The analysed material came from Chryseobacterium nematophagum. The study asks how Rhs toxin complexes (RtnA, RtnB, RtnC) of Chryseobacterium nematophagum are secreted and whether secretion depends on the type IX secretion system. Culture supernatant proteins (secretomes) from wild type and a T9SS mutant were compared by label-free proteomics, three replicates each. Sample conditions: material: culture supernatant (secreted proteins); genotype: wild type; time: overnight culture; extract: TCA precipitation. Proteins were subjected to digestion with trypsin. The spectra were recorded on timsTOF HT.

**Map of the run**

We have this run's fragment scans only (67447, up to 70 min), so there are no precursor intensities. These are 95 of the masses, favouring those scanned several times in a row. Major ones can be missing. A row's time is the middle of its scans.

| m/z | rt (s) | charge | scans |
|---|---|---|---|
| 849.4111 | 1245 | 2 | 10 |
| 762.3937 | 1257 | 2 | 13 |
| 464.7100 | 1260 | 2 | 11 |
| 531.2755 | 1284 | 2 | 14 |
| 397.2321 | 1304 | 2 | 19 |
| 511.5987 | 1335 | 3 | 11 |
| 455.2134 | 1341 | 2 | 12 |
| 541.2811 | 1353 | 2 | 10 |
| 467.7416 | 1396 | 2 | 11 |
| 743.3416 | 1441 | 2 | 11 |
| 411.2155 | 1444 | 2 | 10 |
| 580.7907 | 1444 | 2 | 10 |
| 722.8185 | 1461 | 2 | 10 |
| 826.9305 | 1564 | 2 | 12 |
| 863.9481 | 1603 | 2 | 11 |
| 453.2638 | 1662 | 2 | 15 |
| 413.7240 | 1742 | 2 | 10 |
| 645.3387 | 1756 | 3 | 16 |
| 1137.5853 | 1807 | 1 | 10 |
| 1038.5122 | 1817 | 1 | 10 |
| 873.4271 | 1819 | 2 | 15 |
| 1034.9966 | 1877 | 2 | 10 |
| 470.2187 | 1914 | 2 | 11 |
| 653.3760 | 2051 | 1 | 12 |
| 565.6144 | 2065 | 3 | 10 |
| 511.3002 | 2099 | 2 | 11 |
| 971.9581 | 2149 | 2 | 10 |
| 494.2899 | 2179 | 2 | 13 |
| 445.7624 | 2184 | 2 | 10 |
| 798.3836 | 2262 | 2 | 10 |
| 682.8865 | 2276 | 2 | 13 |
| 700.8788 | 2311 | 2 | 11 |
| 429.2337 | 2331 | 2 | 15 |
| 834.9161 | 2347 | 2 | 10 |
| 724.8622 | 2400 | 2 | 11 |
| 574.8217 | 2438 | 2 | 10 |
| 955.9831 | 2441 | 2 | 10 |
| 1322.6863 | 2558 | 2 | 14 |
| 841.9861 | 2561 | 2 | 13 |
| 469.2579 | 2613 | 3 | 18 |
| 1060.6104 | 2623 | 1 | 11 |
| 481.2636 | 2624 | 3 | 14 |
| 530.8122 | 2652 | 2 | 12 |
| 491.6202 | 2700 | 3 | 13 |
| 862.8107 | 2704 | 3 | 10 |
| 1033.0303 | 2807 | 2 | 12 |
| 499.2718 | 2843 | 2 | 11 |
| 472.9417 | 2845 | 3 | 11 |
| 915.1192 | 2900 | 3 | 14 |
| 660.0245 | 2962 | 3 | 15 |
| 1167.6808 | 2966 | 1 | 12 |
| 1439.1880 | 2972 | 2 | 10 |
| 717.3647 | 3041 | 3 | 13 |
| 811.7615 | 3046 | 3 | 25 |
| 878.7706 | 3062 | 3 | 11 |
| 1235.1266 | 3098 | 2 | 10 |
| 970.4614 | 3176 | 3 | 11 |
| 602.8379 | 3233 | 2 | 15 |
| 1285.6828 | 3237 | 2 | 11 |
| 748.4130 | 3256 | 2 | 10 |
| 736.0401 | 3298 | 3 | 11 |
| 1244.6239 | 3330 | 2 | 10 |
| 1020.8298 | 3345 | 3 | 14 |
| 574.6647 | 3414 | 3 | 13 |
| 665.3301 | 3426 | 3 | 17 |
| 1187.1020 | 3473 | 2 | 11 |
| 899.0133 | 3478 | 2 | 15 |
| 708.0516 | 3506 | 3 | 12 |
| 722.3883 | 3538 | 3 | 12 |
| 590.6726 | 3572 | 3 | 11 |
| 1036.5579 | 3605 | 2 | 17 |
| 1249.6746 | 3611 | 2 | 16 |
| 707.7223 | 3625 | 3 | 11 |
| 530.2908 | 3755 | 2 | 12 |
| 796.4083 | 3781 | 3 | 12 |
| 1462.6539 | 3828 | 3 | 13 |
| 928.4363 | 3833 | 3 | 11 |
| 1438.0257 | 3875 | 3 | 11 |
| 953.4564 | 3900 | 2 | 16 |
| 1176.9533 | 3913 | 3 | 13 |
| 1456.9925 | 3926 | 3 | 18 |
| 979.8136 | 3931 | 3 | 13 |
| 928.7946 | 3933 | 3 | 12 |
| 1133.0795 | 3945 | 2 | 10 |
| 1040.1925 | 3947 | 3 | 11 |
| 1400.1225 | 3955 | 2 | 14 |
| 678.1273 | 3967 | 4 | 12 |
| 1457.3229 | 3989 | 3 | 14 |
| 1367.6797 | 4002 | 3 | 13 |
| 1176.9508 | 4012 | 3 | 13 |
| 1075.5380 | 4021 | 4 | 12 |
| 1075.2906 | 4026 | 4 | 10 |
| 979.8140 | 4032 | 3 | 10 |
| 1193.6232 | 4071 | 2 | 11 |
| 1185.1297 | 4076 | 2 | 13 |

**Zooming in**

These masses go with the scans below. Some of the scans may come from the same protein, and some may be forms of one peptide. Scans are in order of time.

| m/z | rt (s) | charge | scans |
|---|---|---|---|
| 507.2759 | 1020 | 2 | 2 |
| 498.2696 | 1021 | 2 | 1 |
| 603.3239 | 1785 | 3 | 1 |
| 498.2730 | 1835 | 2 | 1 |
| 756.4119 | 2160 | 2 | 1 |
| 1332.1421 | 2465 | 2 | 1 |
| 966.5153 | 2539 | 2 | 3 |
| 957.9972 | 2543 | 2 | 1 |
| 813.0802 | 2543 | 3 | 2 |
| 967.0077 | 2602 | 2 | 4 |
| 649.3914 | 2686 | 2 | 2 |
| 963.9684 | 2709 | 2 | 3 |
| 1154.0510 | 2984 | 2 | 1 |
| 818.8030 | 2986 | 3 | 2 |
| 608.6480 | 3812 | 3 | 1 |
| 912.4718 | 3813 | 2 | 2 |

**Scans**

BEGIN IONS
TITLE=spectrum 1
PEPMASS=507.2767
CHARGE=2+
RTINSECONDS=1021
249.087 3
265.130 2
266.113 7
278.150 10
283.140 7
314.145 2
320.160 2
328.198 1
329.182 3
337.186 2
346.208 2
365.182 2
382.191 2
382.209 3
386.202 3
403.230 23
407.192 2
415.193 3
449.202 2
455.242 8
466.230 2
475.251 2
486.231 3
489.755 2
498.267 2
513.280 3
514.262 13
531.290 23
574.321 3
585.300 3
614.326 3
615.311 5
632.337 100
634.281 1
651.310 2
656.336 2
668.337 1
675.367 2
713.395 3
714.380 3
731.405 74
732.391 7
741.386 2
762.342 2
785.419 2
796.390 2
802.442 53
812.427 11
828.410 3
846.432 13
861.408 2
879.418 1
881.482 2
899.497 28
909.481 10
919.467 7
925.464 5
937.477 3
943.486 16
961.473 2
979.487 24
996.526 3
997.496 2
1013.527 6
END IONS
Leading candidate: NPAVTQGQAK (secure)
From: Uncharacterized protein (D1632_15990, A0A3M7LA20)
Explained peaks: y6 at 632.337; y7 at 731.405; y8 at 802.442; y9 at 899.497; y4 at 403.230; y5 at 531.290; y5-NH3 at 514.262; b3 at 283.140; b3-NH3 at 266.113; y6-NH3 at 615.311; int(TQGQ) at 415.193; y7-NH3 at 714.380; y6-H2O at 614.326; y3-NH3 at 329.182; y4-NH3 at 386.202; b4 at 382.209; y7-H2O at 713.395; b4-NH3 at 365.182; y8-NH3 at 785.419; y9-H2O at 881.482; y3 at 346.208; p-H2O++ at 498.267; int(QGQ) at 314.145; b3-H2O at 265.130; b5-NH3 at 466.230; b8 at 796.390; b7-NH3 at 651.310; b7 at 668.337; y3-H2O at 328.198
Probable second peptide in the scan: APNGTVQEAK [z=2] - y4 at 475.251; y5 at 574.321; y6 at 675.367; y7 at 732.391; y8 at 846.432; y9 at 943.486

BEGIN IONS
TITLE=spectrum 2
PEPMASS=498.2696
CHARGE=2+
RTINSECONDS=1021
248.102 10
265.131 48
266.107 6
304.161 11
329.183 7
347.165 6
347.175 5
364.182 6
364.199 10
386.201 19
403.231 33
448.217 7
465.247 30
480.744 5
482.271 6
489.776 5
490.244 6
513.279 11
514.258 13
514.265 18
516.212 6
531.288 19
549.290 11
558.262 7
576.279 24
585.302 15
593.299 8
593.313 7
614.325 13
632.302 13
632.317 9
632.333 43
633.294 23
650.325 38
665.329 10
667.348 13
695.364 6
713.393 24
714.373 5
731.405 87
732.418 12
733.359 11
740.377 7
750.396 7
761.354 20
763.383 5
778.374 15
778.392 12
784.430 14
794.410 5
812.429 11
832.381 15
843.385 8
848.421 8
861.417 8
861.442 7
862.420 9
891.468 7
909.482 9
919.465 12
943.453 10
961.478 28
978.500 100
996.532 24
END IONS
Leading candidate: none found

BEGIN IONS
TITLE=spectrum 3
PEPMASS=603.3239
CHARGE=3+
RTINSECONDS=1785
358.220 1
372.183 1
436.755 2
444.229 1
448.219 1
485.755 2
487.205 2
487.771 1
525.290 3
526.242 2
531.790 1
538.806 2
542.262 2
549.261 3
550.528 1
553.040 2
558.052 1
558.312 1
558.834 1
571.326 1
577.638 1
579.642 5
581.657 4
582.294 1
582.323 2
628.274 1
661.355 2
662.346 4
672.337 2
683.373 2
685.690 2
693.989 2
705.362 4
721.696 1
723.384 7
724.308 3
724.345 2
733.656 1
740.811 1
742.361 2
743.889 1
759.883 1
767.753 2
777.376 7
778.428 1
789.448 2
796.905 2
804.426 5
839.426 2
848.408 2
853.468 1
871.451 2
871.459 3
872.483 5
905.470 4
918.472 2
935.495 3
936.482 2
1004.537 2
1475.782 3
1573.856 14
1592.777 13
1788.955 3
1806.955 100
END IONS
Leading candidate: AYKDQVVVKDITDASR (secure)
From: Protein glutaminase domain-containing protein (D1632_06080, A0A3M7LB02)
Explained peaks: y14 at 1573.856; y13++ at 723.384; y7 at 777.376; y15+++ at 579.642; b7 at 804.426; y6 at 662.346; y8 at 905.470; b6 at 705.362; y14+++ at 525.290; y5 at 549.261; b13 at 1475.782; y9 at 1004.537; y4 at 448.219; y14-H2O++ at 778.428; y8-H2O++ at 444.229

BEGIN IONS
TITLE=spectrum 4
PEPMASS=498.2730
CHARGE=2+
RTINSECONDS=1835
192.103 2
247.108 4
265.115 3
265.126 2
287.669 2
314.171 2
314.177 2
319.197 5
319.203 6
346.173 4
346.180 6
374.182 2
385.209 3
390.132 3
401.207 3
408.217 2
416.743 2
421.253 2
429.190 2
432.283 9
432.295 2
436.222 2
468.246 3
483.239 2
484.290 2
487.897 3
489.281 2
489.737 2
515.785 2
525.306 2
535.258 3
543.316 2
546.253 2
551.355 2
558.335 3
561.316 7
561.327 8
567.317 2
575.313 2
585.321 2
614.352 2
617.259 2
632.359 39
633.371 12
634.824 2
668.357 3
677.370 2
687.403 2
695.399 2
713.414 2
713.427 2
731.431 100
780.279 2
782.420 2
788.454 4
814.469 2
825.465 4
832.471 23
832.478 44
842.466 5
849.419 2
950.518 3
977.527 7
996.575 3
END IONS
Leading candidate: YTVAELATK (secure)
From: Uncharacterized protein (D1632_15990, A0A3M7LA20)
Explained peaks: y7 at 731.431; y8 at 832.478; y6 at 632.359; y4 at 432.283; y5 at 561.327; y3 at 319.197; b2-H2O at 247.108; b3-H2O at 346.173; int(AELA) at 385.209; b2 at 265.115; y6-H2O at 614.352; y7-H2O at 713.414; y8++ at 416.743; int(AEL) at 314.171; y5-H2O at 543.316; y8-H2O at 814.469; b5-H2O at 546.253

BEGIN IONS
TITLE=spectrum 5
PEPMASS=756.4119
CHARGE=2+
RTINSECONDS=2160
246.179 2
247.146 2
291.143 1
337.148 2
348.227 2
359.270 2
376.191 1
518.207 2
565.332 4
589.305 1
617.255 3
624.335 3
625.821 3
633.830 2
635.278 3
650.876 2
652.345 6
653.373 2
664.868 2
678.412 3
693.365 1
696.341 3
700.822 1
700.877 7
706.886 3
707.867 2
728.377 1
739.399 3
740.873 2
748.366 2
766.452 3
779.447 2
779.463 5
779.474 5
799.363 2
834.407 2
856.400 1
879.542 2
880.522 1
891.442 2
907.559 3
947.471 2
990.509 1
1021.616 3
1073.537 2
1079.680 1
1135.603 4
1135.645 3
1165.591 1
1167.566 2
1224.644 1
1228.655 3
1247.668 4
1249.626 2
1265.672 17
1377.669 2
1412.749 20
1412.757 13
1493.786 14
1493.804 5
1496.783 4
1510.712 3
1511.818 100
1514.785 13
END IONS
Leading candidate: VFEDNKTLAFTVK (secure)
From: S9 family peptidase (D1632_05005, A0A3M7LE73)
Explained peaks: p at 1511.818; y12 at 1412.749; y11 at 1265.672; y7 at 779.463; y11-H2O at 1247.668; y5 at 565.332; y6 at 678.412; y12++ at 706.886; y9 at 1021.616; y8 at 907.559; y11-H2O++ at 624.335; b8 at 947.471; b7 at 834.407; y2 at 246.179; b11++ at 633.830; b2 at 247.146; b11-NH3 at 1249.626; b10 at 1165.591; b3 at 376.191

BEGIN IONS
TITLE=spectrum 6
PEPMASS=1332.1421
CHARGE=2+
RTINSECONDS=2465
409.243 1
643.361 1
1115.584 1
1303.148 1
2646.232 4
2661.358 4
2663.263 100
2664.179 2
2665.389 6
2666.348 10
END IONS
Leading candidate: MINVDTISNDGSDSVLNTGSPHYVK (uncertain)
From: Diaminopimelate epimerase (dapF, A0A3M7LE80), if the peptide is right
Explained peaks: p at 2663.263; y5 at 643.361; y10 at 1115.584; y3 at 409.243

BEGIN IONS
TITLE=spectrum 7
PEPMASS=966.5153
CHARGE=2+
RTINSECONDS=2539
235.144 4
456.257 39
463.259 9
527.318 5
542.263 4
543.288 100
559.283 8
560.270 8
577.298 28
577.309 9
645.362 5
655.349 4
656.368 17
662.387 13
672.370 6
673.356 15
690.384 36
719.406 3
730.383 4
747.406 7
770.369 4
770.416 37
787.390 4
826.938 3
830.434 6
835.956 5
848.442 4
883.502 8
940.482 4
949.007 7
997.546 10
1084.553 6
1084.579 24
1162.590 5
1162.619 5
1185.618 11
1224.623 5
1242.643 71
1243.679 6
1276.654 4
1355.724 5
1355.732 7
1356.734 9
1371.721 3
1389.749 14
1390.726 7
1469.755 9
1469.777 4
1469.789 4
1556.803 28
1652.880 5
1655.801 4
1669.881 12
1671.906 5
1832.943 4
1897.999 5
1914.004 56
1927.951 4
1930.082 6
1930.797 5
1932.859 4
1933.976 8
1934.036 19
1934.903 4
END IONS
Leading candidate: VYISNIGTSNINISPSPR (secure)
From: Uncharacterized protein (D1632_15990, A0A3M7LA20)
Explained peaks: y5 at 543.288; y12 at 1242.643; y4 at 456.257; y7 at 770.416; b6 at 690.384; b5 at 577.298; y15 at 1556.803; y10 at 1084.579; y6 at 656.368; b6-NH3 at 673.356; b13 at 1389.749; a6 at 662.387; y16 at 1669.881; y11 at 1185.618; y9 at 997.546; b4 at 463.259; y8 at 883.502; b5-NH3 at 560.270; b5-H2O at 559.283; b7 at 747.406; b6-H2O at 672.370; b8-H2O at 830.434; b11 at 1162.619; y13 at 1355.724; y16-NH3 at 1652.880; y12-H2O at 1224.623; y14 at 1469.777; y17 at 1832.943; a2 at 235.144; b8 at 848.442; b7-NH3 at 730.383; b12 at 1276.654; b13-H2O at 1371.721; a7 at 719.406; y16-NH3++ at 826.938

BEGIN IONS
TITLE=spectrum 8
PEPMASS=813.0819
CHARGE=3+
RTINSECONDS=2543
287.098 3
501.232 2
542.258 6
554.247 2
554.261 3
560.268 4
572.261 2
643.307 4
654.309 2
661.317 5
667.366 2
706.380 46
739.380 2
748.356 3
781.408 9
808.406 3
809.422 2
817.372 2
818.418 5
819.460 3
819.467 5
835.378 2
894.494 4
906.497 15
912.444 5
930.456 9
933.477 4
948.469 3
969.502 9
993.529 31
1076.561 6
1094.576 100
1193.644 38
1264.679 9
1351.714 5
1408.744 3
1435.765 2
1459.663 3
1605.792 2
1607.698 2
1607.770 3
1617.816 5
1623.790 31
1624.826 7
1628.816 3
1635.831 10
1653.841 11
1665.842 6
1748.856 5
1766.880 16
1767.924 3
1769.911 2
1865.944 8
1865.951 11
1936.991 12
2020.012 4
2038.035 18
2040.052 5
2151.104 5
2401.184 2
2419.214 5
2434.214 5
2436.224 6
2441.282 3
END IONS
Leading candidate: DGNLTAVTNDSDLNIINGQAVHR (probable)
From: S9 family peptidase (D1632_05005, A0A3M7LE73)
Explained peaks: y19 at 2038.035; y16 at 1766.880; y18 at 1936.991; y7 at 781.408; y17 at 1865.944; y15 at 1665.842; y20 at 2151.104; y16-H2O at 1748.856; y8 at 894.494; y19-H2O at 2020.012; y17++ at 933.477; b3 at 287.098; b6-H2O at 554.261; y6 at 667.366; b7-NH3 at 654.309; b5 at 501.232; b6 at 572.261

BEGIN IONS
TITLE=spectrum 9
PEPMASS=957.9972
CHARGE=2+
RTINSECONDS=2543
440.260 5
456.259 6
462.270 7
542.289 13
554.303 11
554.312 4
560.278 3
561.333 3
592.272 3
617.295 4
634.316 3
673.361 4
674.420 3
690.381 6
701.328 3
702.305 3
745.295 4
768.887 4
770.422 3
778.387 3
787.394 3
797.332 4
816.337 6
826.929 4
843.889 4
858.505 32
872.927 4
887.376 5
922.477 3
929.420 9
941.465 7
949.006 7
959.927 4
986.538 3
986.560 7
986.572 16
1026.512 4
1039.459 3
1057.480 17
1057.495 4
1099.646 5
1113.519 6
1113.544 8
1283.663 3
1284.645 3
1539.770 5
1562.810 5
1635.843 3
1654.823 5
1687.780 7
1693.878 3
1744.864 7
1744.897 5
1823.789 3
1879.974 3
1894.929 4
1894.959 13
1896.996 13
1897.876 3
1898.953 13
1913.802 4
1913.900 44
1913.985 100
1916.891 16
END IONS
Leading candidate: VYISNIGTSN(-17.03)INISPSPR (outside chance)
From: Uncharacterized protein (D1632_15990, A0A3M7LA20), if the peptide is right
Explained peaks: p-H2O++ at 949.006; y4 at 456.259; b6 at 690.381; y15 at 1539.770; y16++ at 826.929; b6-NH3 at 673.361; y16-NH3 at 1635.843; b5-NH3 at 560.278; y7 at 770.422

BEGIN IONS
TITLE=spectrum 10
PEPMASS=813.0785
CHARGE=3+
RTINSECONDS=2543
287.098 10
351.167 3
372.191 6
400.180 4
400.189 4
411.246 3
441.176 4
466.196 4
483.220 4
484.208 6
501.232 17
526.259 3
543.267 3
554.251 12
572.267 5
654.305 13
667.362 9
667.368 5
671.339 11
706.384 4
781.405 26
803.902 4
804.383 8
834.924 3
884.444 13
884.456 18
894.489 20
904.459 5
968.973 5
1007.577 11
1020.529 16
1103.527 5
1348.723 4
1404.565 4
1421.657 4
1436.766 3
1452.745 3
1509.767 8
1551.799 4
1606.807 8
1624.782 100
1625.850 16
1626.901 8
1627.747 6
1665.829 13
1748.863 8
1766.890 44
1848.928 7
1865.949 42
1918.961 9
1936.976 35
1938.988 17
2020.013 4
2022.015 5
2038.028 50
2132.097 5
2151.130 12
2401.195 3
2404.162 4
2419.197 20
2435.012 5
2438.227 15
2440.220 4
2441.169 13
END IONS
The same precursor as scan 8 and at about the same time. Recurring here: that scan's y7, y8, y15, y16, y17, y18, y19 and y20.
Leading candidate: DGNLTAVTNDSDLNIINGQAVHR (secure)
From: S9 family peptidase (D1632_05005, A0A3M7LE73)
Explained peaks: y19 at 2038.028; y16 at 1766.890; y17 at 1865.949; y18 at 1936.976; y7 at 781.405; y8 at 894.489; b5 at 501.232; b7-NH3 at 654.305; y15 at 1665.829; y20 at 2151.130; b6-H2O at 554.251; b7 at 671.339; y9 at 1007.577; b3 at 287.098; y18-H2O at 1918.961; y6 at 667.362; y16-H2O at 1748.863; y17-NH3 at 1848.928; a4 at 372.191; b5-NH3 at 484.208; b6 at 572.267; y14 at 1551.799; b4 at 400.180; b5-H2O at 483.220; y19-H2O at 2020.013; y13 at 1436.766; y3 at 411.246

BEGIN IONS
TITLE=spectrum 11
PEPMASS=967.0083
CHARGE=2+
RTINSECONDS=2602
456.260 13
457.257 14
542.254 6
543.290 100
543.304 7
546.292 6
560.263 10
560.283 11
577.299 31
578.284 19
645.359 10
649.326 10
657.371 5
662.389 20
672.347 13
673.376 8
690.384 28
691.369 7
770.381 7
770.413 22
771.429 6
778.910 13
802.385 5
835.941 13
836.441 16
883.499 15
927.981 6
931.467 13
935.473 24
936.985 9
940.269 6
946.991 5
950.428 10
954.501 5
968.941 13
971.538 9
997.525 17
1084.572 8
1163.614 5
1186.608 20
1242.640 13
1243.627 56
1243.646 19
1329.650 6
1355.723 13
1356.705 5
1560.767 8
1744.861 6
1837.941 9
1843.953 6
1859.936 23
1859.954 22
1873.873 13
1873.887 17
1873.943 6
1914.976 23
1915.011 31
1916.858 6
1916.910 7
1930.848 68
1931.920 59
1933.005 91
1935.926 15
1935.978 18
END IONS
Relative to scan 7, the neutral mass is about 0.99 Da heavier. The peaks in common include scan 7's b5, b6, y4, y5, y7 and y8. Moved by the same mass: scan 7's b11 to 1163.614, y11 to 1186.608, y12 to 1243.627, y13 to 1356.705.
Leading candidate: VYISNIGTSN(+0.98)INISPSPR (favoured); or VYISN(+0.98)IGTSNINISPSPR (outside chance)
From: Uncharacterized protein (D1632_15990, A0A3M7LA20), if the peptide is right
Explained peaks for the first candidate: y5 at 543.290; p at 1933.005; y12 at 1243.627; b5 at 577.299; b6 at 690.384; b9 at 935.473; y7 at 770.413; y11 at 1186.608; a6 at 662.389; y16++ isotope at 836.441; y8 at 883.499; y4 at 456.260; y16++ at 835.941; b5-NH3 at 560.263; y15-H2O++ at 770.381; b11 at 1163.614; y13 at 1356.705

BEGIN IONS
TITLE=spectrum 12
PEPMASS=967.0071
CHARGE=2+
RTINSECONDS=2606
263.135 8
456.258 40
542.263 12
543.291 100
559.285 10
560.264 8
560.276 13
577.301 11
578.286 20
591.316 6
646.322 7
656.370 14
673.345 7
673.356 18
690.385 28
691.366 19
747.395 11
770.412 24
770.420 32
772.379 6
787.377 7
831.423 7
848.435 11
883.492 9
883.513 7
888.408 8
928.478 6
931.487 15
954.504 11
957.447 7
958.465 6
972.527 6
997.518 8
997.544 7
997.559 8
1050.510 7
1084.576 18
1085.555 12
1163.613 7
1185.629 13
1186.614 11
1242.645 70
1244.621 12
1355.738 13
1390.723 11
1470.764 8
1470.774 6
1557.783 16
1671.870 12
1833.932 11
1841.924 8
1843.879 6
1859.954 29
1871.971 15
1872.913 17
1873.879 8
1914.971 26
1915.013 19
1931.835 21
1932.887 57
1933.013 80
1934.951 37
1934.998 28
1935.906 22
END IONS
Relative to scan 7, this peptide measures about 0.98 Da heavier. Recurring here: that scan's y6, y7, y8, y9, y10, y11, y12 and y13. Shifted by that mass: that scan's b5 to 578.286, b6 to 691.366, b11 to 1163.613, b13 to 1390.723, y14 to 1470.764.
Leading candidate: VYISN(+0.98)IGTSNINISPSPR (secure)
From: Uncharacterized protein (D1632_15990, A0A3M7LA20)
Explained peaks: y5 at 543.291; p at 1933.013; y12 at 1242.645; y4 at 456.258; y7 at 770.412; b5 at 578.286; b6 at 691.366; y10 at 1084.576; b6-H2O at 673.356; y15 at 1557.783; y6 at 656.370; b5-H2O at 560.276; y11 at 1185.629; y13 at 1355.738; y17 at 1833.932; b13 at 1390.723; y8 at 883.492; b2 at 263.135; y14 at 1470.764; y9 at 997.544; b8-H2O at 831.423; b11 at 1163.613; b10 at 1050.510

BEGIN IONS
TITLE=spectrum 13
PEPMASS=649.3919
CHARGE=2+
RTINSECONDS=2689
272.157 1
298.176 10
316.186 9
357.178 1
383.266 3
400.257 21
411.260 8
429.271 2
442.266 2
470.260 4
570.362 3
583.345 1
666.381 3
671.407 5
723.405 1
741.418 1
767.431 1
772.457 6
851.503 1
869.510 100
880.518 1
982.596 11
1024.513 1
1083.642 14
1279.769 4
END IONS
Leading candidate: TLTLPTTGIPVGK (secure)
From: Uncharacterized protein (D1632_15990, A0A3M7LA20)
Explained peaks: y9 at 869.510; y4 at 400.257; y11 at 1083.642; y10 at 982.596; b3-H2O at 298.176; b3 at 316.186; b4-H2O at 411.260; y8 at 772.457; y7 at 671.407; int(PTTGI) at 470.260; y6 at 570.362; b4 at 429.271; b9-H2O at 880.518; y9-H2O at 851.503; b8-H2O at 767.431; int(PTTG) at 357.178

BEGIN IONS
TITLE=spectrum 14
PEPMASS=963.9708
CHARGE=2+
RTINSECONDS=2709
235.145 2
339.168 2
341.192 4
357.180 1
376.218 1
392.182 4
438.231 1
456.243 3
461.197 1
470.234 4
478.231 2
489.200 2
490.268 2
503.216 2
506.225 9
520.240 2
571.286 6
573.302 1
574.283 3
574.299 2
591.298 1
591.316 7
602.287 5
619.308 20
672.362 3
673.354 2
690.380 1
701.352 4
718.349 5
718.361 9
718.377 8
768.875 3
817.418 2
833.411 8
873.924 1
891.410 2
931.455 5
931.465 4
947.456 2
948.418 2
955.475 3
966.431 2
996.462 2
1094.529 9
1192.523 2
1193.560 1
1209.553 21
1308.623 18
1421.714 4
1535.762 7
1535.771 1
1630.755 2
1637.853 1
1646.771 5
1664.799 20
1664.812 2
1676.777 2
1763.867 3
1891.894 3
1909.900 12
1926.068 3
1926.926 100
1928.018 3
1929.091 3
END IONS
Leading candidate: YVENLVDYNVFTEGHK (secure)
From: Diaminopimelate epimerase (dapF, A0A3M7LE80)
Explained peaks: p at 1926.926; y10 at 1209.553; y14 at 1664.799; b5 at 619.308; y11 at 1308.623; b4 at 506.225; y9 at 1094.529; b6 at 718.377; b7 at 833.411; a5 at 591.316; y13 at 1535.762; y5 at 571.286; y14-H2O at 1646.771; b5-NH3 at 602.287; y6 at 718.349; y12 at 1421.714; y8 at 931.465; b6-NH3 at 701.352; y4 at 470.234; y3 at 341.192; b3 at 392.182; int(VENL) at 456.243; y15 at 1763.867; a2 at 235.145; b4-NH3 at 489.200; y7 at 817.418; a4 at 478.231; int(ENL-H2O) at 339.168; y10-NH3 at 1192.523; b8 at 996.462; y15-NH3++ at 873.924; int(ENL) at 357.180; a6 at 690.380

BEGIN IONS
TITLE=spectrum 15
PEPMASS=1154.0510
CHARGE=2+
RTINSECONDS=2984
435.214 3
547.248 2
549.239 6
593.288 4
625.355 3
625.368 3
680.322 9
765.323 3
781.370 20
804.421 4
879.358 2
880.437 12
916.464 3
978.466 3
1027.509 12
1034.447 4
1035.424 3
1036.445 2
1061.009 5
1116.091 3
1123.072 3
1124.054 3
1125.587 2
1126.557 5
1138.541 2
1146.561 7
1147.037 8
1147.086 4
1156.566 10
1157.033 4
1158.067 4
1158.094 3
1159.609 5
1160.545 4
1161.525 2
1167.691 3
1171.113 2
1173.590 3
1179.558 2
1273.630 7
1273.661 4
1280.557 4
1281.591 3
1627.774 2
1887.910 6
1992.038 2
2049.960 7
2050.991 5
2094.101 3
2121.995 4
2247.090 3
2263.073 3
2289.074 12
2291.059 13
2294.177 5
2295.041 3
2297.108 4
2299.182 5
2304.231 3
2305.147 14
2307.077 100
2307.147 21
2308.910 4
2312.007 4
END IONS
Leading candidate: DAAYGASQNGVFVFVTSGTGSSGK (probable)
From: Uncharacterized protein (D1632_15990, A0A3M7LA20)
Explained peaks: p at 2307.077; y9 at 781.370; y10 at 880.437; y11 at 1027.509; y8 at 680.322; y21 at 2049.960; y13 at 1273.630; b6 at 549.239; y12 at 1126.557; y22++ at 1061.009; y7 at 593.288; b11 at 1034.447; y5 at 435.214; b16 at 1627.774

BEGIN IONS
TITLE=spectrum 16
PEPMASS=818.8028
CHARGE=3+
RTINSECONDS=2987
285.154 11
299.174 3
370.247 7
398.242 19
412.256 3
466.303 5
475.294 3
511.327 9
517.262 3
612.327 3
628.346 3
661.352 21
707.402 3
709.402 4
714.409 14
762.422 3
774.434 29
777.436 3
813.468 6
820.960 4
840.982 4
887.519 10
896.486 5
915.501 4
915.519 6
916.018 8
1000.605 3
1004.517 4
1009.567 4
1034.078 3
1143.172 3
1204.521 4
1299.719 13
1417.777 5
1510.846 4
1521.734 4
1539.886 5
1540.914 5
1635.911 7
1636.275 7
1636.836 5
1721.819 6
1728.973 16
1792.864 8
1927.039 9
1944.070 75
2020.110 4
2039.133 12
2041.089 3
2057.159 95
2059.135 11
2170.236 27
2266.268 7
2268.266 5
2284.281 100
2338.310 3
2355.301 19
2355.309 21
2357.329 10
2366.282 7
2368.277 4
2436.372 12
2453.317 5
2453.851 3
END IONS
Leading candidate: VANIINTSTLKPDSILIGENTLK (secure)
From: S9 family peptidase (D1632_05005, A0A3M7LE73)
Explained peaks: y21 at 2284.281; y19 at 2057.159; y18 at 1944.070; y7 at 774.434; y20 at 2170.236; y22 at 2355.309; y6 at 661.352; b4 at 398.242; y16 at 1728.973; y13++ at 714.409; y12 at 1299.719; y19-H2O at 2039.133; b3 at 285.154; y8 at 887.519; b5 at 511.327; y18-NH3 at 1927.039; y17++ isotope at 916.018; a4 at 370.247; y21-H2O at 2266.268; y17++ at 915.519; y14 at 1540.914; b9-H2O at 896.486; b7-NH3 at 709.402; b10-H2O at 1009.567; b16++ at 840.982; int(ANI) at 299.174; y22-NH3 at 2338.310; y9 at 1000.605; int(ANII) at 412.256; y4 at 475.294

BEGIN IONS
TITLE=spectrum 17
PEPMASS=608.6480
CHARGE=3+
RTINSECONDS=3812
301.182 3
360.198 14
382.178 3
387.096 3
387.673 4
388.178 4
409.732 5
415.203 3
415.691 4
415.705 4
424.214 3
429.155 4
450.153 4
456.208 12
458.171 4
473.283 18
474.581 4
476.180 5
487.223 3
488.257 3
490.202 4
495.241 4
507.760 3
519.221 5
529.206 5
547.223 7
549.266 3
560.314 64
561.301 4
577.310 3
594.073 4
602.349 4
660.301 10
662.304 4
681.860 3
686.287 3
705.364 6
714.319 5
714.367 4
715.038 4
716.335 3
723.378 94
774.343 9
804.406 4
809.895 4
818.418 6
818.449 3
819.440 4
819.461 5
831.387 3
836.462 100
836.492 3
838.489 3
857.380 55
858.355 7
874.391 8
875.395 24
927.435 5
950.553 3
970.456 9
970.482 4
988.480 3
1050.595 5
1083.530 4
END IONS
Leading candidate: ATDC(+57.02)VINTILYSLANR (secure)
From: Protein glutaminase domain-containing protein (D1632_06080, A0A3M7LB02)
Explained peaks: y7 at 836.462; y6 at 723.378; y5 at 560.314; b8-H2O at 857.380; b8 at 875.395; y4 at 473.283; y3 at 360.198; b6 at 660.301; b9-H2O at 970.456; b7 at 774.343; b5 at 547.223; b8-NH3 at 858.355; y6-H2O at 705.364; b5-H2O at 529.206; y7-H2O++ at 409.732; int(TDC(+57.02)V) at 476.180; a5 at 519.221; y9 at 1050.595; y7-NH3 at 819.440; b9 at 988.480; y7-H2O at 818.449

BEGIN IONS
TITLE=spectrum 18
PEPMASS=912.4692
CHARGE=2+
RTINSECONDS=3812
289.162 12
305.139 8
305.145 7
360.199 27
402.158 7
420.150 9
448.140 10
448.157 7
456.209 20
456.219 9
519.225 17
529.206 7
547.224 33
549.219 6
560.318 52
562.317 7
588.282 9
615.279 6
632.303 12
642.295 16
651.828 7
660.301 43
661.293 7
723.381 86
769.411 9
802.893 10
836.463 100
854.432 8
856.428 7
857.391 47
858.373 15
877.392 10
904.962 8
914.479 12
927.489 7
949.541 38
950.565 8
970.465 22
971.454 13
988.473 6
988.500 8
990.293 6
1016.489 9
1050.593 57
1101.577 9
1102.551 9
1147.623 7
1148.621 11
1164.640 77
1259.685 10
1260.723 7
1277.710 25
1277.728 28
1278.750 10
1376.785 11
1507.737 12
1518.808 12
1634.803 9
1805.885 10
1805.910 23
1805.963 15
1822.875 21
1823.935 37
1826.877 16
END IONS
Same neutral mass as scan 17, in a different charge state and at about the same time. Shared peaks include that scan's b5, b6, b9, y3, y5, y6, y7 and y9.
Leading candidate: ATDC(+57.02)VINTILYSLANR (secure)
From: Protein glutaminase domain-containing protein (D1632_06080, A0A3M7LB02)
Explained peaks: y7 at 836.463; y6 at 723.381; y10 at 1164.640; y9 at 1050.593; y5 at 560.318; b8-H2O at 857.391; b6 at 660.301; y8 at 949.541; p at 1823.935; b5 at 547.224; y11 at 1277.728; y3 at 360.199; b9-H2O at 970.465; a5 at 519.225; b6-H2O at 642.295; b8-NH3 at 858.373; b9-NH3 at 971.454; y13-H2O at 1518.808; y2 at 289.162; y12 at 1376.785; b10 at 1101.577; y14-NH3 at 1634.803; b5-H2O at 529.206; y10-NH3 at 1147.623; b4 at 448.157; b9 at 988.473

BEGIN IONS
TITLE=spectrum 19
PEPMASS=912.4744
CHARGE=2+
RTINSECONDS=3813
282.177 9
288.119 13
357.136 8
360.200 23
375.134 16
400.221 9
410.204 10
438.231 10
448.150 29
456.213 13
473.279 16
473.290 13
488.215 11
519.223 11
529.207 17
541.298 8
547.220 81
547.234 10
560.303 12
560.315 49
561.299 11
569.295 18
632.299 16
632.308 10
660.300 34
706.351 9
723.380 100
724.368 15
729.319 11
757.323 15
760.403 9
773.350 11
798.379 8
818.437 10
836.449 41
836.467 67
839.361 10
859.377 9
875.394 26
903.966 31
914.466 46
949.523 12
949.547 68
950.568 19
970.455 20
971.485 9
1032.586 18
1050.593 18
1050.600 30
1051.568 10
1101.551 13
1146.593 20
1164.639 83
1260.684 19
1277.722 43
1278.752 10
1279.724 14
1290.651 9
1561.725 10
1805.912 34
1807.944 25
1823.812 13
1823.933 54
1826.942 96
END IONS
The same precursor as scan 18 and at about the same time. Recurring here: that scan's y3, y5, y6, y7, y8, y9, y10 and y11.
Leading candidate: ATDC(+57.02)VINTILYSLANR (secure)
From: Protein glutaminase domain-containing protein (D1632_06080, A0A3M7LB02)
Explained peaks: y6 at 723.380; y10 at 1164.639; b5 at 547.220; y8 at 949.547; y7 at 836.467; p at 1823.933; y5 at 560.315; y11 at 1277.722; b6 at 660.300; p-NH3++ at 903.966; b4 at 448.150; b8 at 875.394; y3 at 360.200; y11-NH3 at 1260.684; y9 at 1050.593; y9-H2O at 1032.586; b5-H2O at 529.207; y4 at 473.279; int(DC(+57.02)V) at 375.134; b7-NH3 at 757.323; b3 at 288.119; b10 at 1101.551; a5 at 519.223; int(DC(+57.02)VI) at 488.215; a6 at 632.308; y6-NH3 at 706.351; y13-NH3++ at 760.403

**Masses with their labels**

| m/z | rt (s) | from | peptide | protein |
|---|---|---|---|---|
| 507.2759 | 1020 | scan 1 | NPAVTQGQAK | Uncharacterized protein (A0A3M7LA20) |
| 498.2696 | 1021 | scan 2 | not assigned | - |
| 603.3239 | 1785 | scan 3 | AYKDQVVVKDITDASR | Protein glutaminase domain-containing protein (A0A3M7LB02) |
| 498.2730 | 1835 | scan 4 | YTVAELATK | Uncharacterized protein (A0A3M7LA20) |
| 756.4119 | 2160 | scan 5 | VFEDNKTLAFTVK | S9 family peptidase (A0A3M7LE73) |
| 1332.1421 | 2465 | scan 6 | MINVDTISNDGSDSVLNTGSPHYVK (uncertain) | dapF, if the peptide is right |
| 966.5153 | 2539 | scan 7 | VYISNIGTSNINISPSPR | Uncharacterized protein (A0A3M7LA20) |
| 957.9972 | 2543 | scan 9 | VYISNIGTSN(-17.03)INISPSPR (only a guess) | Uncharacterized protein (A0A3M7LA20), if the peptide is right |
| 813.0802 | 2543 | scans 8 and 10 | DGNLTAVTNDSDLNIINGQAVHR | S9 family peptidase (A0A3M7LE73) |
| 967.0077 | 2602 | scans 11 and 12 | VYISN(+0.98)IGTSNINISPSPR | Uncharacterized protein (A0A3M7LA20) |
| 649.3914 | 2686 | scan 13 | TLTLPTTGIPVGK | Uncharacterized protein (A0A3M7LA20) |
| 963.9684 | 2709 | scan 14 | YVENLVDYNVFTEGHK | dapF |
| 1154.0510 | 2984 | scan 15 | DAAYGASQNGVFVFVTSGTGSSGK | Uncharacterized protein (A0A3M7LA20) |
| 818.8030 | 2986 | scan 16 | VANIINTSTLKPDSILIGENTLK | S9 family peptidase (A0A3M7LE73) |
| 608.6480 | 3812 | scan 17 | ATDC(+57.02)VINTILYSLANR | Protein glutaminase domain-containing protein (A0A3M7LB02) |
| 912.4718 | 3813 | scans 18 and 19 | ATDC(+57.02)VINTILYSLANR | Protein glutaminase domain-containing protein (A0A3M7LB02) |

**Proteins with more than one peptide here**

- Scans 1, 4, 7, 12, 13 and 15: 5 peptides of Uncharacterized protein (D1632_15990, A0A3M7LA20). These scans cover residues 51-83, 143-155 and 157-184 of its 203 residues. Scans 9 and 11 may belong here too.
- Scans 3, 17, 18 and 19: 2 peptides of Protein glutaminase domain-containing protein (D1632_06080, A0A3M7LB02). These scans cover residues 147-162 and 186-201 of its 216 residues.
- Scans 5, 8, 10 and 16: 3 peptides of S9 family peptidase (D1632_05005, A0A3M7LE73). These scans cover residues 139-151, 159-181 and 431-453 of its 712 residues.